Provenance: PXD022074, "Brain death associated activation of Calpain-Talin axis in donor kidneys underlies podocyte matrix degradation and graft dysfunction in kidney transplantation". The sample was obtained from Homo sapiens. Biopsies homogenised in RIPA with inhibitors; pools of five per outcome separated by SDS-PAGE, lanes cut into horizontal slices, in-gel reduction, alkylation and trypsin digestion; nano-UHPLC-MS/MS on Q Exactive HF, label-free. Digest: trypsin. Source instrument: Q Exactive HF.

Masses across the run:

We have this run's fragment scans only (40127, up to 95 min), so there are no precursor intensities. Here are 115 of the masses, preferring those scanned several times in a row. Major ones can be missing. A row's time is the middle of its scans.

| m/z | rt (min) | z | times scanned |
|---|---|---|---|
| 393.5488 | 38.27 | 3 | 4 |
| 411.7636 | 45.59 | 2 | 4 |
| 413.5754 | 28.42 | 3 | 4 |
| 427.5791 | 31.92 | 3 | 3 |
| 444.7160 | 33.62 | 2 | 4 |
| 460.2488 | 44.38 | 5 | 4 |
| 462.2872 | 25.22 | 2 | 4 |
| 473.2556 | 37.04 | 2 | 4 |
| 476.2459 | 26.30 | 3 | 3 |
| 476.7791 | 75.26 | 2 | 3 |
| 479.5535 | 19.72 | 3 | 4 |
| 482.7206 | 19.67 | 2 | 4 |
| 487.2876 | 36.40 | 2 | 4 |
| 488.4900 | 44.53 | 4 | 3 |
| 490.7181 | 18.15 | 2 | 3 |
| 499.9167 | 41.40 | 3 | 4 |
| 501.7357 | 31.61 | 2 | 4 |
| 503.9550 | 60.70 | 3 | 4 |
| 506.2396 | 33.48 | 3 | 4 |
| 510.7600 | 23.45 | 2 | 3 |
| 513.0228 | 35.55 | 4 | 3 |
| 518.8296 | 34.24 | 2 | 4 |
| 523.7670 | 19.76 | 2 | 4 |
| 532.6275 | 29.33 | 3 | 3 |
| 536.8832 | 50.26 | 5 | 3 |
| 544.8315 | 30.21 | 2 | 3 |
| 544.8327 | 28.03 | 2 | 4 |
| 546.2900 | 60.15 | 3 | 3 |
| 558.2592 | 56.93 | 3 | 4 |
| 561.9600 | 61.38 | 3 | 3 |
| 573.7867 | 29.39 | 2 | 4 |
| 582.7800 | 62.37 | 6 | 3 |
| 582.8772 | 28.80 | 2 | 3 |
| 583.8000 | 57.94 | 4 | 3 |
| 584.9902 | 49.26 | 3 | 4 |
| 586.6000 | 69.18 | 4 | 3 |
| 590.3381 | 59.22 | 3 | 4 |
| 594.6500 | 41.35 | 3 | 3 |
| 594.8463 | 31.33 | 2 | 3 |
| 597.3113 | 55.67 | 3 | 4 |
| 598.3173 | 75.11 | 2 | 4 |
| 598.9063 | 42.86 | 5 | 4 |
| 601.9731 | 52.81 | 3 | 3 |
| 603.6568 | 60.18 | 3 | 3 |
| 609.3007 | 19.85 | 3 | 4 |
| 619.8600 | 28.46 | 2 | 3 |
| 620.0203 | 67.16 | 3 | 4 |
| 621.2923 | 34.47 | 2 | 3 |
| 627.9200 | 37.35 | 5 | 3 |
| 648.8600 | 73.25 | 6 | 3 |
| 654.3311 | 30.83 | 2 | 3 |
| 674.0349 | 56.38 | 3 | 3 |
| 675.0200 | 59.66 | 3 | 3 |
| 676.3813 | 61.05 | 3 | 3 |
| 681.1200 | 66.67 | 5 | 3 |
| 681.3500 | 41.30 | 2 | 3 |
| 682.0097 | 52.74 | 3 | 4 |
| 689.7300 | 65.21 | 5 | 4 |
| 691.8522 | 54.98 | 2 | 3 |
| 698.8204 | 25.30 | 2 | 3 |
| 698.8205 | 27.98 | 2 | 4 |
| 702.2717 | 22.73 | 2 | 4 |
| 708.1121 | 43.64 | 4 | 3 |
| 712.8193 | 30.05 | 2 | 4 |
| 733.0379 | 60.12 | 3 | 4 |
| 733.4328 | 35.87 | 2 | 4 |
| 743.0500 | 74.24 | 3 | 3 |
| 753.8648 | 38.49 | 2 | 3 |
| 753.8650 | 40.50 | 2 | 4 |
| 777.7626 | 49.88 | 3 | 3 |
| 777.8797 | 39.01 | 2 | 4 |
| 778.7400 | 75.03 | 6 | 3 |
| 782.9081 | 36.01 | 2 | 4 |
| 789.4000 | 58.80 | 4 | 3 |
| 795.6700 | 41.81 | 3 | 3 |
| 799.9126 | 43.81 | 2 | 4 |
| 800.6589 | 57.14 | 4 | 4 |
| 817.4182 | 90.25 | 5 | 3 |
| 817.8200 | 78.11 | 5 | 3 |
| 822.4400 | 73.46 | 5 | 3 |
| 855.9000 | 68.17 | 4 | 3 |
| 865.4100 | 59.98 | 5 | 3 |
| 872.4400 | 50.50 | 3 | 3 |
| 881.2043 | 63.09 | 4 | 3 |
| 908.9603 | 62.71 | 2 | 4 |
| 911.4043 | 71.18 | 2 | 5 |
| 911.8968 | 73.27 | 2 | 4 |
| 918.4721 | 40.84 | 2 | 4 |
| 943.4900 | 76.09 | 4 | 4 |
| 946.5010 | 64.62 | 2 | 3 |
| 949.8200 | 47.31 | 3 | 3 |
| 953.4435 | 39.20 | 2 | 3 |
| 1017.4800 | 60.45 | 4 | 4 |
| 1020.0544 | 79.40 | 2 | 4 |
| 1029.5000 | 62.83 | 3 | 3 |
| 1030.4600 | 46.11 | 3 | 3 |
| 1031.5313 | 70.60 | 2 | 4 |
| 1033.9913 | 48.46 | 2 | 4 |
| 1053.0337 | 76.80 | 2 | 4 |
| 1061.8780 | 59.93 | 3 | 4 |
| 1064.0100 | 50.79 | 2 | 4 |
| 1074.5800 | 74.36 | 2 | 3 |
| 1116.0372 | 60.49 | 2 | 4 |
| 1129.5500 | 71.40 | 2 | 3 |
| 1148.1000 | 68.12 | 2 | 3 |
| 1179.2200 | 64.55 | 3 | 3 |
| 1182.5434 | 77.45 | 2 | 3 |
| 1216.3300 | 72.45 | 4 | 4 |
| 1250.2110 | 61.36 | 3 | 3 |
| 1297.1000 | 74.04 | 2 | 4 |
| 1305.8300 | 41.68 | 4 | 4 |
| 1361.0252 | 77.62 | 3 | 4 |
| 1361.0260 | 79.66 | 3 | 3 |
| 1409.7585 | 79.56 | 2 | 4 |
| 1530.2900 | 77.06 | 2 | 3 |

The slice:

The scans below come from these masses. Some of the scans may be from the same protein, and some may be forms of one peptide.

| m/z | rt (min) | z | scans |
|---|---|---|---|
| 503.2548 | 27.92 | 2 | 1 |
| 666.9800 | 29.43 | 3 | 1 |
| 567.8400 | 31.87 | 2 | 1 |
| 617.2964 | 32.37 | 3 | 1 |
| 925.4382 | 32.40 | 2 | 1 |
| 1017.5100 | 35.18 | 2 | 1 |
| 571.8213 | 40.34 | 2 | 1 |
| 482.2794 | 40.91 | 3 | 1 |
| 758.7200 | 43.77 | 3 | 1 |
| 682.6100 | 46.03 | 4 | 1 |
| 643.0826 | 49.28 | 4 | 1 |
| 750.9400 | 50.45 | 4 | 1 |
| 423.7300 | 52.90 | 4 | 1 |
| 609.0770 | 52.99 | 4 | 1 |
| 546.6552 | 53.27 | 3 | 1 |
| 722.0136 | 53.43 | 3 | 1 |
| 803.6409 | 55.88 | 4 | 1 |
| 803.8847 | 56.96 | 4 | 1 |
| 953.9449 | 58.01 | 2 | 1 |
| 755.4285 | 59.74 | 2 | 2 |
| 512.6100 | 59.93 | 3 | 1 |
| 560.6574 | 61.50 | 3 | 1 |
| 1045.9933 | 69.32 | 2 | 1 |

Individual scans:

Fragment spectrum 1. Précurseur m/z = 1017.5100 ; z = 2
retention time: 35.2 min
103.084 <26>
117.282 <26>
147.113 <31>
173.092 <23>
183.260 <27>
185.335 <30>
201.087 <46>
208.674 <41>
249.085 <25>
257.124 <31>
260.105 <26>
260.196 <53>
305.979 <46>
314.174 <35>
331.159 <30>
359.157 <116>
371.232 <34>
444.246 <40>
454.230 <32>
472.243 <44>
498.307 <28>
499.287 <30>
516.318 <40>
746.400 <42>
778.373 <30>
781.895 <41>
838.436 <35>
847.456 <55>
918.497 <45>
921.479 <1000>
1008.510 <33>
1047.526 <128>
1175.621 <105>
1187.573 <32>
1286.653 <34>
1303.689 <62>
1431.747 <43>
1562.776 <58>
Fragment assignments: y1 (147.113) | y2 (260.196) | y4 (516.318) | y6 (746.400) | y7 (847.456) | y8 (918.497) | y9 (1047.526) | y10 (1175.621) | y11 (1303.689) | y12 (1431.747) | y13 (1562.776) | y13^2+ (781.895) | y14^2+ (838.436) | b4 (359.157) | b5 (472.243) | b11 (1187.573) | y3-17 (371.232) | y4-18 (498.307) | y4-17 (499.287) | y11-17 (1286.653) | b5-18 (454.230) | a4 (331.159) | a5 (444.246) | parent-18^2+ (1008.510) | int. TA (173.092) | int. AE (201.087) | int. QQ (257.124) | int. MQ (260.105) | int. AEL (314.174)
Ranked matches:
* GTAELMQQKEATTEQQLK (99%)

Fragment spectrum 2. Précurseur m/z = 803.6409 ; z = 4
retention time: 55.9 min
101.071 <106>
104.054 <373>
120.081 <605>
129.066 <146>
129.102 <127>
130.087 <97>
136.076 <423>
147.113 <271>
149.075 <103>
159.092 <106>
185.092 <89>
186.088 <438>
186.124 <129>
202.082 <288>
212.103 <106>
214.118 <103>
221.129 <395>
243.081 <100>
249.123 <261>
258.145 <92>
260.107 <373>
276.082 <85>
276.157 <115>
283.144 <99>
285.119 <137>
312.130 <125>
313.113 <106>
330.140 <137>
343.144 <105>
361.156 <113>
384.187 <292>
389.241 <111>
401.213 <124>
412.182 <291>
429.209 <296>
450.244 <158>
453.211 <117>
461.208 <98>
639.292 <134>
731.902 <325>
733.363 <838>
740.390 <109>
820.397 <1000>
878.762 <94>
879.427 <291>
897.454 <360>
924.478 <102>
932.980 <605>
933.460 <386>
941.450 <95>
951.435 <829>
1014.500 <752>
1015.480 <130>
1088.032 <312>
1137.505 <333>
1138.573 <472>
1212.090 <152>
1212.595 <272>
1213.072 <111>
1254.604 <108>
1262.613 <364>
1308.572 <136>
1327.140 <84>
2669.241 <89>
Fragment assignments: y1 (147.113) | y2 (276.157) | y3 (389.241) | y12^2+ (731.902) | y15^2+ (897.454) | y16^2+ (932.980) | y17^2+ (1014.500) | y18^2+ (1088.032) | y19^2+ (1138.573) | y20^2+ (1212.090) | y21^2+ (1262.613) | b2 (129.066) | b4 (330.140) | b5 (429.209) | y1-18 (129.102) | y1-17 (130.087) | y2-18 (258.145) | y16-17^2+ (924.478) | b4-18 (312.130) | b4-17 (313.113) | b5-17 (412.182) | a2 (101.071) | a5 (401.213) | int. NV-28 (186.124) | int. SN (202.082) | int. NV (214.118) | int. TF-28 (221.129) | int. TF (249.123) | int. MQ (260.107) | int. MQT-18 (343.144) | int. MQT (361.156) | imm(M) (104.054) | imm(F) (120.081) | imm(Y) (136.076) | y20^2+ isotope (1212.595)
Ranked matches:
* AGSNVMQTFTFYASEDKLENRGNYVLEK (99%)

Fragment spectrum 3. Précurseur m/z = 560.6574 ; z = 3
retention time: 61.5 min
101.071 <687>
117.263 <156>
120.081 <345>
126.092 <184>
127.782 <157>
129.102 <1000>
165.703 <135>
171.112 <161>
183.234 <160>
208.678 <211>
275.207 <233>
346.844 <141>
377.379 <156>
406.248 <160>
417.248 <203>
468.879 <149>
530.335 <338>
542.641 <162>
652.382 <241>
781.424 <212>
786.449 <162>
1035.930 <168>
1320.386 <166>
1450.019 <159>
Fragment assignments: y2 (275.207) | y3 (406.248) | y5 (652.382) | y6 (781.424) | b1 (171.112) | b3 (417.248) | b4 (530.335) | b6 (786.449) | y1-18 (129.102) | imm(Q) (101.071) | imm(F) (120.081)
Ranked matches:
* (+42.01)-KVFLQQLEVFMKK (85%)

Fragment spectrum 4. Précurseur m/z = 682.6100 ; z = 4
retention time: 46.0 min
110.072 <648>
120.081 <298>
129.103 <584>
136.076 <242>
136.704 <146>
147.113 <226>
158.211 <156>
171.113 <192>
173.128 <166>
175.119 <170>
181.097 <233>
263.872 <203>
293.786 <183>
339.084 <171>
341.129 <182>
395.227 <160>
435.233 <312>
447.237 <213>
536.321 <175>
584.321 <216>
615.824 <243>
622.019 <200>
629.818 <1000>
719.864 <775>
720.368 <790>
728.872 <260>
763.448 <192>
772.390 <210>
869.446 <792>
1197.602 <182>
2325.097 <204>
Fragment assignments: y1 (147.113) | y3 (447.237) | y6 (772.390) | y7 (869.446) | y7^2+ (435.233) | b7 (763.448) | b11^2+ (629.818) | b13^2+ (728.872) | y1-18 (129.103) | y21-18 (2325.097) | b13-18^2+ (719.864) | b13-17^2+ (720.368) | imm(H) (110.072) | imm(F) (120.081) | imm(Y) (136.076)
Ranked matches:
* RILSHGVTSFC(+57.02)PTLVTSPPEVYHK with an M+2 precursor (90%)

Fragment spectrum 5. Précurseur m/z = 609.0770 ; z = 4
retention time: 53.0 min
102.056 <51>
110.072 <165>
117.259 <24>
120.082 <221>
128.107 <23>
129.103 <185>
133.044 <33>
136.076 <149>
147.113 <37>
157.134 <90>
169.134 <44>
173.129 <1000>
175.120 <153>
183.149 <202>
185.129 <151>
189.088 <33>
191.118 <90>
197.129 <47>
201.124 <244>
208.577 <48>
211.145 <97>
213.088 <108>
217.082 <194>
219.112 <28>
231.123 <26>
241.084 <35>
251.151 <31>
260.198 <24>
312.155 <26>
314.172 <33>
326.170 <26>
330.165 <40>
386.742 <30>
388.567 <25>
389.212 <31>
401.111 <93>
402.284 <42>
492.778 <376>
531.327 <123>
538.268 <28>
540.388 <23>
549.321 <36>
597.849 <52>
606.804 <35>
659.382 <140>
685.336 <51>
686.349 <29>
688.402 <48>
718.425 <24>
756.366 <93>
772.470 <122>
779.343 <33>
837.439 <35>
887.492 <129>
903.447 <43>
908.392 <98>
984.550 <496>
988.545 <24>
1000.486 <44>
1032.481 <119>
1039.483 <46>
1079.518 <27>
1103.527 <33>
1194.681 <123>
Fragment assignments: y1 (175.120) | y3 (402.284) | y4 (531.327) | y5 (659.382) | y6 (772.470) | y6^2+ (386.742) | y7 (887.492) | y8 (984.550) | y8^2+ (492.778) | y9^2+ (549.321) | y10 (1194.681) | y10^2+ (597.849) | b2 (201.124) | b3 (330.165) | b3-18 (312.155) | a2 (173.129) | int. LP-28 (183.149) | int. LP (211.145) | int. PD (213.088) | int. HL (251.151) | int. LPD (326.170) | imm(E) (102.056) | imm(H) (110.072) | imm(C(cam)) (133.044)
Ranked matches:
* SLEEC(+57.02)LEKHLPLPDLQEVKR (99%)

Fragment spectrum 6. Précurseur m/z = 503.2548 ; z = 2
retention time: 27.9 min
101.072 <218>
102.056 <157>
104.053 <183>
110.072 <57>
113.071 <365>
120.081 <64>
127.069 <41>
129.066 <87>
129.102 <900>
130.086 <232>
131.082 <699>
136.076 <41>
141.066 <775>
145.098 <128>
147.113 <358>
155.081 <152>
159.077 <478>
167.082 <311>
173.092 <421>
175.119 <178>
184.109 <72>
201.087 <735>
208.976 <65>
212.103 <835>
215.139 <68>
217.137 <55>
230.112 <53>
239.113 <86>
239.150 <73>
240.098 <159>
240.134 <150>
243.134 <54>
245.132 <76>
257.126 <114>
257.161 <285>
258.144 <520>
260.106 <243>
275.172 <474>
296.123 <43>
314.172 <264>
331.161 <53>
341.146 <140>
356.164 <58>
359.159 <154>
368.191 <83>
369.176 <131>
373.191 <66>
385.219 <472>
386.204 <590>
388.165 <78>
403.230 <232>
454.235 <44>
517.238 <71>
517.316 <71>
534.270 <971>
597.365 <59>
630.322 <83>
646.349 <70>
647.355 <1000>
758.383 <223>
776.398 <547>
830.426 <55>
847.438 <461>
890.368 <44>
Against scan 1, this peptide measures about 1028.51 Da lighter. The peaks in common include that scan's b4 and y1. Shifted by that mass: that scan's y11 to 275.172 (y2 here), y12 to 403.230 (y3 here), y13 to 534.270 (y4 here).
Fragment assignments: y1 (147.113) | y2 (275.172) | y3 (403.230) | y4 (534.270) | y5 (647.355) | y6 (776.398) | y7 (847.438) | b2 (159.077) | b3 (230.112) | b4 (359.159) | y1-18 (129.102) | y1-17 (130.086) | y2-18 (257.161) | y2-17 (258.144) | y3-18 (385.219) | y3-17 (386.204) | y6-18 (758.383) | b2-18 (141.066) | b3-18 (212.103) | b4-18 (341.146) | b5-18 (454.235) | a2 (131.082) | a4 (331.161) | int. TA-28 (145.098) | int. TA-18 (155.081) | int. TA (173.092) | int. AE (201.087) | int. EL-28 (215.139) | int. LM-28 (217.137) | int. EL (243.134) | int. LM (245.132) | int. QQ (257.126) | int. MQ (260.106) | int. AEL (314.172) | int. LMQ (373.191) | int. MQQ (388.165) | imm(Q) (101.072) | imm(E) (102.056) | imm(M) (104.053)
Ranked matches:
* GTAELMQQK (99%)

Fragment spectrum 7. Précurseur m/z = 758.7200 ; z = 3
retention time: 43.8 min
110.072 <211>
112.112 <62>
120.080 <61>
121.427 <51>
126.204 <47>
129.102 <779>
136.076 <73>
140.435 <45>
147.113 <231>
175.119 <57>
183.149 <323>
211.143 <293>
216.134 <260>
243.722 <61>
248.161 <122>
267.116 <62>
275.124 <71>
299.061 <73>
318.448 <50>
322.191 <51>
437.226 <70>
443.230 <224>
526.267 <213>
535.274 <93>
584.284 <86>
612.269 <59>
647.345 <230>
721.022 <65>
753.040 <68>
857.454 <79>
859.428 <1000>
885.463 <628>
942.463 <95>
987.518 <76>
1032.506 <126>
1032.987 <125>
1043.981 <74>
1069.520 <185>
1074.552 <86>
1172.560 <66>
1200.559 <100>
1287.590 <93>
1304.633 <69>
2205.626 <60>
Fragment assignments: y1 (147.113) | y2 (248.161) | y6 (647.345) | y8 (859.428) | y9 (987.518) | y10 (1074.552) | y19^2+ (1032.506) | b2 (211.143) | b8 (885.463) | b8^2+ (443.230) | b10^2+ (535.274) | b12 (1287.590) | y1-18 (129.102) | b10-18^2+ (526.267) | a1 (112.112) | a2 (183.149) | a8 (857.454) | parent-17^3+ (753.040) | int. SK (216.134) | imm(Y) (136.076)
Ranked matches:
* (+26.02)-IASGRPYNPSMSKPDGWGVTK (35%)

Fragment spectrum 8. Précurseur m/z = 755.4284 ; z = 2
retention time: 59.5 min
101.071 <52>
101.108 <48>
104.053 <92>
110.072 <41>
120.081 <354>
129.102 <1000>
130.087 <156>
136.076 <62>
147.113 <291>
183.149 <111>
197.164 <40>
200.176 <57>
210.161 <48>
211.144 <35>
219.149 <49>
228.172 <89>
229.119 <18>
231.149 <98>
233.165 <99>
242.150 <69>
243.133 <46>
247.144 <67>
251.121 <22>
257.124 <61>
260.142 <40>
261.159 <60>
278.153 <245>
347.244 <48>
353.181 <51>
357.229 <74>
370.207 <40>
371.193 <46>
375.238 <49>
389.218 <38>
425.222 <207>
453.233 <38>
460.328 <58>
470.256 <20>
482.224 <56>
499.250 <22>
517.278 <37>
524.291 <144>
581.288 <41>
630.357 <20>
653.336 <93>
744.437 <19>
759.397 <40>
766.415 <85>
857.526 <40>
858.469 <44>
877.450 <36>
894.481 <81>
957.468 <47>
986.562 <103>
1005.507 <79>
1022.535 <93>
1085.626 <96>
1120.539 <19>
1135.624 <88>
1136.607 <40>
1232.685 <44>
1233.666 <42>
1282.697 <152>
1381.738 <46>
Fragment assignments: y1 (147.113) | y2 (278.153) | y3 (425.222) | y4 (524.291) | y5 (653.336) | y6 (766.415) | y7 (894.481) | y8 (1022.535) | y9 (1135.624) | y10 (1282.697) | y11 (1381.738) | b2 (228.172) | b3 (375.238) | b6 (744.437) | b7 (857.526) | b8 (986.562) | b9 (1085.626) | b10 (1232.685) | y1-18 (129.102) | y1-17 (130.087) | y2-18 (260.142) | y7-17 (877.450) | y8-17 (1005.507) | b2-18 (210.161) | b2-17 (211.144) | b3-18 (357.229) | a1 (101.108) | a2 (200.176) | a3 (347.244) | int. VF-28 (219.149) | int. EV (229.119) | int. FL-28 (233.165) | int. LQ (242.150) | int. LE (243.133) | int. VF (247.144) | int. QQ (257.124) | int. FL (261.159) | int. QLE-18 (353.181) | int. LQQ (370.207) | int. QLE (371.193) | int. FLQ (389.218) | int. QQLE (499.250) | int. FLQQ (517.278) | imm(Q) (101.071) | imm(M) (104.053) | imm(F) (120.081)
Ranked matches:
* KVFLQQLEVFMK (99%)

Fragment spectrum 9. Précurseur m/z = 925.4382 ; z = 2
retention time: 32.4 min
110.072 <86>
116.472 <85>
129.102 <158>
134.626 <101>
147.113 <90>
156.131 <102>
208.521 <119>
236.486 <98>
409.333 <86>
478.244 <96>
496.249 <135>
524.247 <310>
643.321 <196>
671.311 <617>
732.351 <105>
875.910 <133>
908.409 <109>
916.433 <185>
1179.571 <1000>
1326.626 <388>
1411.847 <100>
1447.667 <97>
Fragment assignments: y1 (147.113) | y11 (1179.571) | y12 (1326.626) | y13^2+ (732.351) | y16^2+ (875.910) | b5 (524.247) | b6 (671.311) | a2 (129.102) | a5 (496.249) | a6 (643.321) | parent-18^2+ (916.433) | imm(H) (110.072)
Ranked matches:
* VGTEHFPNEFTSGDGKK (90%)

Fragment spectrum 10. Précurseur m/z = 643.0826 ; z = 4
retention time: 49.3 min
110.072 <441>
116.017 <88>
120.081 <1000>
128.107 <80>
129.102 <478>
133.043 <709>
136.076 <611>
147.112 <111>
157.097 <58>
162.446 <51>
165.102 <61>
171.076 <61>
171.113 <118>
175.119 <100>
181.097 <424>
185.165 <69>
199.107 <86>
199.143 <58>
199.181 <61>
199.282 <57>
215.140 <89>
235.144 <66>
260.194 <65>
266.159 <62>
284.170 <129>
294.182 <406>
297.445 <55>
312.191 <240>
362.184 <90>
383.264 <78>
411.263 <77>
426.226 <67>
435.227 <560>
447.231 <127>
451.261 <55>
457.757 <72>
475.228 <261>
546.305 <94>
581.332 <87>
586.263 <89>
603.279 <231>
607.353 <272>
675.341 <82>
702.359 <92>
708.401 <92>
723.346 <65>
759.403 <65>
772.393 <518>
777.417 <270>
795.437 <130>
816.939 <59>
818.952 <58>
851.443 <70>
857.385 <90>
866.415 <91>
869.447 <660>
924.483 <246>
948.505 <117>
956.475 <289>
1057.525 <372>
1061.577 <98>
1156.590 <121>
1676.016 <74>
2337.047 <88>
Fragment assignments: y1 (147.112) | y2 (284.170) | y3 (447.231) | y4 (546.305) | y5 (675.341) | y6 (772.393) | y7 (869.447) | y7^2+ (435.227) | y8 (956.475) | y9 (1057.525) | y10 (1156.590) | b4 (451.261) | b6 (607.353) | b7 (708.401) | b8 (795.437) | y1-18 (129.102) | y2-18 (266.159) | y7-18 (851.443) | y7-18^2+ (426.226) | b8-18 (777.417) | b9-18 (924.483) | a2 (199.181) | int. GV (157.097) | int. PT-28 (171.113) | int. PT-18 (181.097) | int. PT (199.107) | int. TL (215.140) | int. PTL-18 (294.182) | int. PTL (312.191) | int. PPEVYH (723.346) | imm(H) (110.072) | imm(F) (120.081) | imm(C(cam)) (133.043) | imm(Y) (136.076)
Ranked matches:
* ILSHGVTSFC(+57.02)PTLVTSPPEVYHK (99%)

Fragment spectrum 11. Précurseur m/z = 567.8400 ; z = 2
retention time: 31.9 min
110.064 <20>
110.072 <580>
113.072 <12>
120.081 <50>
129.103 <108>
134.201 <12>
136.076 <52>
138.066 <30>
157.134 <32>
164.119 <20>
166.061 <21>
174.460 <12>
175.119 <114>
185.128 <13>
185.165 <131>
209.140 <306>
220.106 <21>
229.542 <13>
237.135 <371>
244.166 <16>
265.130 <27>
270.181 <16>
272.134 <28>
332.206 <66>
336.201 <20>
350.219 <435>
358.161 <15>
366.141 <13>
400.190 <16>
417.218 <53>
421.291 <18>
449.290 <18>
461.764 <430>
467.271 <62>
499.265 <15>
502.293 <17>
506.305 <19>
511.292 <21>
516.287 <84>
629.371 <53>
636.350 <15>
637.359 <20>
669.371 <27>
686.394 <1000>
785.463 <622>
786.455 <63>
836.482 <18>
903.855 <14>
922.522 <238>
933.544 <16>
Fragment assignments: y1 (175.119) | y3 (417.218) | y4 (516.287) | y5 (629.371) | y6 (686.394) | y7 (785.463) | y8 (922.522) | y8^2+ (461.764) | y9^2+ (511.292) | b3 (350.219) | b4 (449.290) | b5 (506.305) | y2-17 (272.134) | y3-17 (400.190) | y4-17 (499.265) | y6-17 (669.371) | b3-18 (332.206) | a2 (185.165) | a4 (421.291) | int. VH-28 (209.140) | int. VH (237.135) | int. VGL (270.181) | int. VHV (336.201) | imm(H) (110.072)
Ranked matches:
* IVHVGLVQNR (99%)

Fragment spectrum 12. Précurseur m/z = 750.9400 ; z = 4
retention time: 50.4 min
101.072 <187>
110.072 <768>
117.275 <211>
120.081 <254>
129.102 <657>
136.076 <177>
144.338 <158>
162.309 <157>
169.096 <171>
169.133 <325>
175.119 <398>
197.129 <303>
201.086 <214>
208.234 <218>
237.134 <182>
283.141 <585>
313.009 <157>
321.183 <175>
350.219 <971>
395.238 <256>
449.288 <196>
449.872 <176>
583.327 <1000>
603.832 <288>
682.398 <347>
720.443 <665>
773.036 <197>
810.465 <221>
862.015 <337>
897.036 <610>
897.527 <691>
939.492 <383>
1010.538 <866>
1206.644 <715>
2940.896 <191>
Fragment assignments: y1 (175.119) | y5 (583.327) | y6 (682.398) | y7 (810.465) | y8 (939.492) | y9 (1010.538) | y11 (1206.644) | y11^2+ (603.832) | b3 (350.219) | b4 (449.288) | b13^2+ (720.443) | b17^2+ (897.036) | int. PA (169.096) | int. PV-28 (169.133) | int. PV (197.129) | int. AE (201.086) | int. VH (237.134) | int. PAN (283.141) | imm(Q) (101.072) | imm(H) (110.072)
Ranked matches:
* IVHVGLVQNRIPLPANAPVAEQVSALHR with an M+2 precursor (65%)
* IVHVGLVQNRIPLPAN(+0.98)APVAEQVSALHR with an M+1 precursor (25%)

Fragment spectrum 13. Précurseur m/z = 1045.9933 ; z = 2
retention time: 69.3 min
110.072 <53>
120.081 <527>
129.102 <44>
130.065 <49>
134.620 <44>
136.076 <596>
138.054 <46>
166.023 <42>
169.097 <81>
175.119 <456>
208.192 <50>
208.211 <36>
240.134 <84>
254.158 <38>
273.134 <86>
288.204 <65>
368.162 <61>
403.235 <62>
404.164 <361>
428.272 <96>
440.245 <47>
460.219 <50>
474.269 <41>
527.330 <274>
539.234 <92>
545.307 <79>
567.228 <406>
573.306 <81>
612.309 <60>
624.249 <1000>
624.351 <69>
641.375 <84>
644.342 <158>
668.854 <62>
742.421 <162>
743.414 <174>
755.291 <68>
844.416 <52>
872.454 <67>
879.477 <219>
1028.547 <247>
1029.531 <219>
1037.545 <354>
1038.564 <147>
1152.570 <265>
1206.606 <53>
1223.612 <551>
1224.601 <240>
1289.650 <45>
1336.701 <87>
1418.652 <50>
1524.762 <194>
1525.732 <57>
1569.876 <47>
Fragment assignments: y1 (175.119) | y2 (288.204) | y5 (527.330) | y6 (641.375) | y7 (742.421) | y8 (879.477) | y10 (1037.545) | y11 (1152.570) | y12 (1223.612) | y12^2+ (612.309) | y13 (1336.701) | y13^2+ (668.854) | y15 (1524.762) | y16^2+ (844.416) | b3 (404.164) | b4 (567.228) | b5 (624.249) | b6 (755.291) | y6-17 (624.351) | a4 (539.234) | int. PA (169.097) | int. PAA (240.134) | int. FYG (368.162) | imm(H) (110.072) | imm(F) (120.081) | imm(Y) (136.076)
Ranked matches:
* C(+39.99)IFYGMIADGTHTNPAALR (70%)

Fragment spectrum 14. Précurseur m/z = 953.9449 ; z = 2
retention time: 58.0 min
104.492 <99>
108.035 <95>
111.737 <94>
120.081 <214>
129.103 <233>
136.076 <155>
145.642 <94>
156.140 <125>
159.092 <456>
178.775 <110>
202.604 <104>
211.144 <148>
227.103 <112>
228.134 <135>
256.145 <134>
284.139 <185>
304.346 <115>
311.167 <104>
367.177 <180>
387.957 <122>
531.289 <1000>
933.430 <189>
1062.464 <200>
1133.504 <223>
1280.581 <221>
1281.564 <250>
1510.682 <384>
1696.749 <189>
Fragment assignments: y5 (531.289) | y9 (933.430) | y10 (1062.464) | y11 (1133.504) | y12 (1280.581) | y14 (1510.682) | y15 (1696.749) | b2 (211.144) | int. PW-28 (256.145) | int. PW (284.139) | imm(F) (120.081) | imm(W) (159.092)
Ranked matches:
* LPWTEFAESAEDGPTTR (90%)

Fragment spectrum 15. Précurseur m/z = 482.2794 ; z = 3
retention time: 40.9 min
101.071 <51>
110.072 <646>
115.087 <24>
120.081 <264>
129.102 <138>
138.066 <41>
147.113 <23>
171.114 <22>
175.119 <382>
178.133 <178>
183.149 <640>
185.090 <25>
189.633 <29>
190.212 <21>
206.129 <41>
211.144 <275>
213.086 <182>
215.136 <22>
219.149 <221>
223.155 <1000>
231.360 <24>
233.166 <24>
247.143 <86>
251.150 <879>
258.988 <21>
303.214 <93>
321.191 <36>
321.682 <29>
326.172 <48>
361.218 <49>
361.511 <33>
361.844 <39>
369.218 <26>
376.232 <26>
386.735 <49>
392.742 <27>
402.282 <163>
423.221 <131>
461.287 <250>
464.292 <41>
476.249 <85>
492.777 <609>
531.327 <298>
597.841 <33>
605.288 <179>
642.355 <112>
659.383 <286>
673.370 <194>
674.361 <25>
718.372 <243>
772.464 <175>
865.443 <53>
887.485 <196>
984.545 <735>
Against scan 5, this peptide measures about 988.46 Da lighter. The peaks in common include that scan's y4, y5, y6, y6^2+, y7, y8, y8^2+ and y10^2+.
Fragment assignments: y1 (175.119) | y2 (303.214) | y3 (402.282) | y4 (531.327) | y5 (659.383) | y6 (772.464) | y6^2+ (386.735) | y7 (887.485) | y8 (984.545) | y8^2+ (492.777) | y10^2+ (597.841) | b2 (251.150) | b4 (461.287) | b6 (673.370) | y5-17 (642.355) | y5-18^2+ (321.191) | y5-17^2+ (321.682) | a2 (223.155) | int. LP-28 (183.149) | int. PD-28 (185.090) | int. LP (211.144) | int. PD (213.086) | int. LPD (326.172) | int. PLPD (423.221) | imm(Q) (101.071) | imm(H) (110.072)
Ranked matches:
* HLPLPDLQEVKR (99%)

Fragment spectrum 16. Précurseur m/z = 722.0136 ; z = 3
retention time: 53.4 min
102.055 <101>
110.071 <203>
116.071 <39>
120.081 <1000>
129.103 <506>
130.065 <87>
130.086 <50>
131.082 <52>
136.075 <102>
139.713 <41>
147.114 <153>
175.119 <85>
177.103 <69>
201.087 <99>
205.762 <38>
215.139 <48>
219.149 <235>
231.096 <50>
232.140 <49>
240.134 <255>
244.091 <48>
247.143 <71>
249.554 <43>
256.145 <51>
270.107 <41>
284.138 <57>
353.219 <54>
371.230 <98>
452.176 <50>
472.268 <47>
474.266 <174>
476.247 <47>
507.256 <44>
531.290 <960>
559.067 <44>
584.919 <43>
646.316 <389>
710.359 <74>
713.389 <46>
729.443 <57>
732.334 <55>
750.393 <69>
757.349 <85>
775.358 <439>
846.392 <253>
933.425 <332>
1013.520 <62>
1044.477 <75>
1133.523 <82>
Compared with scan 14, the neutral mass is about 257.14 Da heavier. Shared peaks include scan 14's y5, y9 and y11.
Fragment assignments: y1 (175.119) | y4 (474.266) | y5 (531.290) | y6 (646.316) | y7 (775.358) | y8 (846.392) | y9 (933.425) | y11 (1133.523) | b3 (371.230) | y7-18 (757.349) | b2-18 (240.134) | b3-18 (353.219) | b8-18 (1013.520) | b8-18^2+ (507.256) | a1 (102.055) | int. AE (201.087) | int. TE (231.096) | int. PW-28 (256.145) | int. DGP (270.107) | int. PW (284.138) | int. PWTEFA (732.334) | imm(F) (120.081)
Ranked matches:
* EKLPWTEFAESAEDGPTTR (99%)

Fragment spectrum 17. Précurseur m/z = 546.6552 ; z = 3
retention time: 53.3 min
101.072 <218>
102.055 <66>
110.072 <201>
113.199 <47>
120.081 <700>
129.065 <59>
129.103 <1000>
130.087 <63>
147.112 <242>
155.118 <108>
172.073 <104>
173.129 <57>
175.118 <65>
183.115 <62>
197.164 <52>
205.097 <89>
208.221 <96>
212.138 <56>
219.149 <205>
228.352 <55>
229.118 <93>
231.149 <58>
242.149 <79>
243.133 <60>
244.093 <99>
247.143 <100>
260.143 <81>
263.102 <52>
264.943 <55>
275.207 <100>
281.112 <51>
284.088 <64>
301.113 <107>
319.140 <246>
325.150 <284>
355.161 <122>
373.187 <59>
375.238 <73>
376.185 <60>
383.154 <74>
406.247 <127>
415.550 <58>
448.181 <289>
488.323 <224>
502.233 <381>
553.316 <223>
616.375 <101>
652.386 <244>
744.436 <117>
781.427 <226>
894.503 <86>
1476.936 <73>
Relative to scan 3, this peptide measures about 42.01 Da lighter. Shared peaks include scan 3's y2, y3, y5 and y6. Moved by the same mass: that scan's b3 to 375.238, b4 to 488.323, b6 to 744.436.
Fragment assignments: y1 (147.112) | y2 (275.207) | y3 (406.247) | y4 (553.316) | y5 (652.386) | y6 (781.427) | y7 (894.503) | b3 (375.238) | b4 (488.323) | b5 (616.375) | b6 (744.436) | y1-18 (129.103) | y1-17 (130.087) | int. EVF (376.185) | imm(Q) (101.072) | imm(E) (102.055) | imm(F) (120.081)
Ranked matches:
* KVFLQQLEVFMKK (99%)

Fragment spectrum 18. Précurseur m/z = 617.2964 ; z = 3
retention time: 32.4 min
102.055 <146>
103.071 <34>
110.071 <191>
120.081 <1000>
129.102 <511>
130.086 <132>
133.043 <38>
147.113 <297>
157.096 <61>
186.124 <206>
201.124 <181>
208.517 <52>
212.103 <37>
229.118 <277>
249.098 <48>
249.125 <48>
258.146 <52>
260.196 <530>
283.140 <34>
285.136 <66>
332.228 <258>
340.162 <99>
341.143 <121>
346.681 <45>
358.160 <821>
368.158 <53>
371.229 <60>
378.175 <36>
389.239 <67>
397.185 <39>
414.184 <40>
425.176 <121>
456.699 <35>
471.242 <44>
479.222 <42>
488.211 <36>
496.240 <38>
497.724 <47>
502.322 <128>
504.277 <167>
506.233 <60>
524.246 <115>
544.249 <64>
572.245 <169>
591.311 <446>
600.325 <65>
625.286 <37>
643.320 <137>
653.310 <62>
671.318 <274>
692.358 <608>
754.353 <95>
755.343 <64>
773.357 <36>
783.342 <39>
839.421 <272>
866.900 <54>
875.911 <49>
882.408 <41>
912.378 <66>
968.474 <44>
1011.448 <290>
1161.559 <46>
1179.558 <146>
The same neutral mass as scan 9, at another charge and at about the same time. The peaks in common include scan 9's b5, b6, y1, y11 and y16^2+.
Fragment assignments: y1 (147.113) | y3 (332.228) | y5 (504.277) | y6 (591.311) | y7 (692.358) | y7^2+ (346.681) | y8 (839.421) | y9 (968.474) | y11 (1179.558) | y16^2+ (875.911) | b2 (157.096) | b3 (258.146) | b5 (524.246) | b6 (671.318) | b8 (882.408) | b9 (1011.448) | b9^2+ (506.233) | y1-17 (130.086) | y11-18 (1161.559) | y16-18^2+ (866.900) | b6-18 (653.310) | b9-17^2+ (497.724) | a2 (129.102) | a6 (643.320) | int. GK (186.124) | int. PN (212.103) | int. FT (249.125) | int. HF (285.136) | int. PNE (341.143) | int. TEH (368.158) | int. GTEH (425.176) | int. FPNE (488.211) | imm(E) (102.055) | imm(H) (110.071) | imm(F) (120.081)
Ranked matches:
* VGTEHFPNEFTSGDGKK (99%)

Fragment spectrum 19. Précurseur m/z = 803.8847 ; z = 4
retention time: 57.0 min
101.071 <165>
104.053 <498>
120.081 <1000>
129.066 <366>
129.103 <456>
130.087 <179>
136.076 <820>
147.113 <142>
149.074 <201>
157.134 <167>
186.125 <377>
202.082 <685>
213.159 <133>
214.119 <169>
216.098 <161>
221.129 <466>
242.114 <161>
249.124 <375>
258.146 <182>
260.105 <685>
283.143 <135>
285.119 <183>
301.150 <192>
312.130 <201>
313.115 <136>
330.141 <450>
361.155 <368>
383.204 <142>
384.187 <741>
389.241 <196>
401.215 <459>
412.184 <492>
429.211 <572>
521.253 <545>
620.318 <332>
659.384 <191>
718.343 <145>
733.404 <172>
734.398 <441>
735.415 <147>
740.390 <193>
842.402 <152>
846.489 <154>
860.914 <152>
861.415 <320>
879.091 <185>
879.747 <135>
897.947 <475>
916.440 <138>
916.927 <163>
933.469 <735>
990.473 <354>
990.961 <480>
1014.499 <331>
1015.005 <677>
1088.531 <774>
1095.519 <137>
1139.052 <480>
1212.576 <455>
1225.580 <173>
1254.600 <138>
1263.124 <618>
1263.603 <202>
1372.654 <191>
Fragment assignments: y1 (147.113) | y3 (389.241) | y15^2+ (897.947) | y16^2+ (933.469) | y17^2+ (1015.005) | y18^2+ (1088.531) | y19^2+ (1139.052) | y21^2+ (1263.124) | b2 (129.066) | b3 (216.098) | b4 (330.141) | b5 (429.211) | y1-18 (129.103) | y1-17 (130.087) | y2-18 (258.146) | y21-17^2+ (1254.600) | b4-18 (312.130) | b4-17 (313.115) | b5-17 (412.184) | a2 (101.071) | a5 (401.215) | int. NV-28 (186.125) | int. SN (202.082) | int. VL (213.159) | int. NV (214.119) | int. TF-28 (221.129) | int. TF (249.124) | int. MQ (260.105) | int. SNV-18 (283.143) | int. SNV (301.150) | int. MQT (361.155) | imm(M) (104.053) | imm(F) (120.081) | imm(Y) (136.076)
Ranked matches:
* AGSNVMQTFTFYASEDKLEN(+0.98)RGNYVLEK (50%)
* AGSNVMQTFTFYASEDKLENRGN(+0.98)YVLEK (40%)

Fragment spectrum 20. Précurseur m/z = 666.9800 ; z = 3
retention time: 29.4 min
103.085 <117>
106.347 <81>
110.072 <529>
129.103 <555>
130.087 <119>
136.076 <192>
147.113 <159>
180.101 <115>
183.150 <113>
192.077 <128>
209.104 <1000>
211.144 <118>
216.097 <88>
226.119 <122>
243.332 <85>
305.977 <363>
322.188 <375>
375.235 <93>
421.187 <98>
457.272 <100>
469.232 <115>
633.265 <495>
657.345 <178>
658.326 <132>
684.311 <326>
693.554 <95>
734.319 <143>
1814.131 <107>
Fragment assignments: y1 (147.113) | y3 (421.187) | y5 (633.265) | y6 (734.319) | b2 (209.104) | b3 (322.188) | b4 (469.232) | b6 (684.311) | y1-18 (129.103) | y1-17 (130.087) | int. PL-28 (183.150) | int. PL (211.144) | int. SQ (216.097) | int. QP (226.119) | imm(H) (110.072) | imm(Y) (136.076)
Ranked matches:
* AHLM(+15.99)SQPLAYHTPDC(+57.02)NK (99%)

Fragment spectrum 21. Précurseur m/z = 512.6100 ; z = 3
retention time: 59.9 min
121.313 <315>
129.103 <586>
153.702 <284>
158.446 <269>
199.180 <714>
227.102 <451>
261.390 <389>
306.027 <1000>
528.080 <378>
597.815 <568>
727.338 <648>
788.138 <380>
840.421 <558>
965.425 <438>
Fragment assignments: y5 (727.338) | y6 (840.421) | y9^2+ (597.815) | a2 (199.180)
Ranked matches:
* ILDPEKLFFEER (90%)

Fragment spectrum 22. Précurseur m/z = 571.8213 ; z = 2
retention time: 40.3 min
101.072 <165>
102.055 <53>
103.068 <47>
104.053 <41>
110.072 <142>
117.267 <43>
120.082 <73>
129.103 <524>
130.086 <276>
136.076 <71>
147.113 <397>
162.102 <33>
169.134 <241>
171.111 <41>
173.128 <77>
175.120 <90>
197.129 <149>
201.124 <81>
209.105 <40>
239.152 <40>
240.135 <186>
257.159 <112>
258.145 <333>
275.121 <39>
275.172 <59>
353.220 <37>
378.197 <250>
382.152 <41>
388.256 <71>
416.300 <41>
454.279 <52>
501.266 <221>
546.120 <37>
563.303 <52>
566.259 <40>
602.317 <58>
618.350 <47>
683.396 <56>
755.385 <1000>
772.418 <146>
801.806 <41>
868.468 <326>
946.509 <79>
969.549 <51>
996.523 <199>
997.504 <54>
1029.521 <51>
Fragment assignments: y1 (147.113) | y2 (275.172) | y3 (388.256) | y7 (946.509) | b2 (197.129) | b4 (454.279) | b6 (755.385) | b6^2+ (378.197) | b7 (868.468) | b8 (996.523) | y1-18 (129.103) | y1-17 (130.086) | y2-18 (257.159) | y2-17 (258.145) | a2 (169.134) | parent-17^2+ (563.303) | imm(Q) (101.072)
Ranked matches:
* (+26.02)-VATRWDIQK (85%)

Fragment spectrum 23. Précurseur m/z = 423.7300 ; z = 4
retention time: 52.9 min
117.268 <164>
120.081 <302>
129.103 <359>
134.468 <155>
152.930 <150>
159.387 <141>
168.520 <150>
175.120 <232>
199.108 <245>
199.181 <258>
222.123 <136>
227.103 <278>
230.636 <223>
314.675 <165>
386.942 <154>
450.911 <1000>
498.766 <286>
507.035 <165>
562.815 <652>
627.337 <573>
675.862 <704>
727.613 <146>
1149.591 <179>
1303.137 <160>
Fragment assignments: y1 (175.120) | y3^2+ (230.636) | y7^2+ (498.766) | y8^2+ (562.815) | y9^2+ (627.337) | y10^2+ (675.862) | y10^3+ (450.911) | y3-17^2+ (222.123) | a2 (199.181) | int. PE-28 (199.108) | int. PE (227.103) | imm(F) (120.081)
Ranked matches:
* ILDPEKLFFEERR (90%)

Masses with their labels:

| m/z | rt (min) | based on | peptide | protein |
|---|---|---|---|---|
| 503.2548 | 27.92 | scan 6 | GTAELMQQK | BHMT |
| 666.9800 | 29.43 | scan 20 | AHLM(+15.99)SQPLAYHTPDC(+57.02)NK | BHMT |
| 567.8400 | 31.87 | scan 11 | IVHVGLVQNR | UPB1 |
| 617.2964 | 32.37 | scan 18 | VGTEHFPNEFTSGDGKK | UPB1 |
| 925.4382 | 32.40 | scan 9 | VGTEHFPNEFTSGDGKK | UPB1 |
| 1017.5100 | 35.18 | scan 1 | GTAELMQQKEATTEQQLK | BHMT |
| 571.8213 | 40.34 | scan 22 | (+26.02)-VATRWDIQK | BHMT (or a close relative) |
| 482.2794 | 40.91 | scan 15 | HLPLPDLQEVKR | UPB1 |
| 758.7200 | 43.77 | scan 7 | (+26.02)-IASGRPYNPSMSKPDGWGVTK (only a guess) | BHMT, if the peptide is right |
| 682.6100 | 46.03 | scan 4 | RILSHGVTSFC(+57.02)PTLVTSPPEVYHK with an M+2 precursor | AMDHD2 |
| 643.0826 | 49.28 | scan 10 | ILSHGVTSFC(+57.02)PTLVTSPPEVYHK | AMDHD2 |
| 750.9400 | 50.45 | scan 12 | IVHVGLVQNRIPLPANAPVAEQVSALHR with an M+2 precursor (uncertain) | UPB1 |
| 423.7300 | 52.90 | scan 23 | ILDPEKLFFEERR | AMDHD2 |
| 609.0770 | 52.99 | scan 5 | SLEEC(+57.02)LEKHLPLPDLQEVKR | UPB1 |
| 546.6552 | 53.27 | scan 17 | KVFLQQLEVFMKK | BHMT |
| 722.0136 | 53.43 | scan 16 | EKLPWTEFAESAEDGPTTR | UPB1 |
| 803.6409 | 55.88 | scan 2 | AGSNVMQTFTFYASEDKLENRGNYVLEK | BHMT |
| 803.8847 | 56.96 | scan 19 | AGSNVMQTFTFYASEDKLEN(+0.98)RGNYVLEK (site uncertain) | BHMT |
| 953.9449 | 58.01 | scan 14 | LPWTEFAESAEDGPTTR | UPB1 |
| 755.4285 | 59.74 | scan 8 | KVFLQQLEVFMK | BHMT |
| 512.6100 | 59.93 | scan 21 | ILDPEKLFFEER | AMDHD2 |
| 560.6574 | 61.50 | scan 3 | (+42.01)-KVFLQQLEVFMKK | BHMT |
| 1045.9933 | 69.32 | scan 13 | C(+39.99)IFYGMIADGTHTNPAALR (uncertain) | AMDHD2, if the peptide is right |

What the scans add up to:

- Scans 1, 2, 3, 6, 8, 17, 19, 20 and 22: 7 peptides of Betaine--homocysteine S-methyltransferase 1 (BHMT, Q93088). These scans cover residues 66-93, 139-151, 242-258, 275-283 and 378-395 of its 406 residues. 1 of the peptides could also come from a close relative. Scan 7 may belong here too.
- Scans 4, 10, 21 and 23: 4 peptides of N-acetylglucosamine-6-phosphate deacetylase (AMDHD2, Q9Y303). These scans cover residues 38-50 and 97-120 of its 409 residues. Scan 13 may belong here too.
- Scans 5, 9, 11, 12, 14, 15, 16 and 18: 7 peptides of Beta-ureidopropionase (UPB1, Q9UBR1). These scans cover residues 8-27, 71-98, 131-149 and 289-305 of its 384 residues.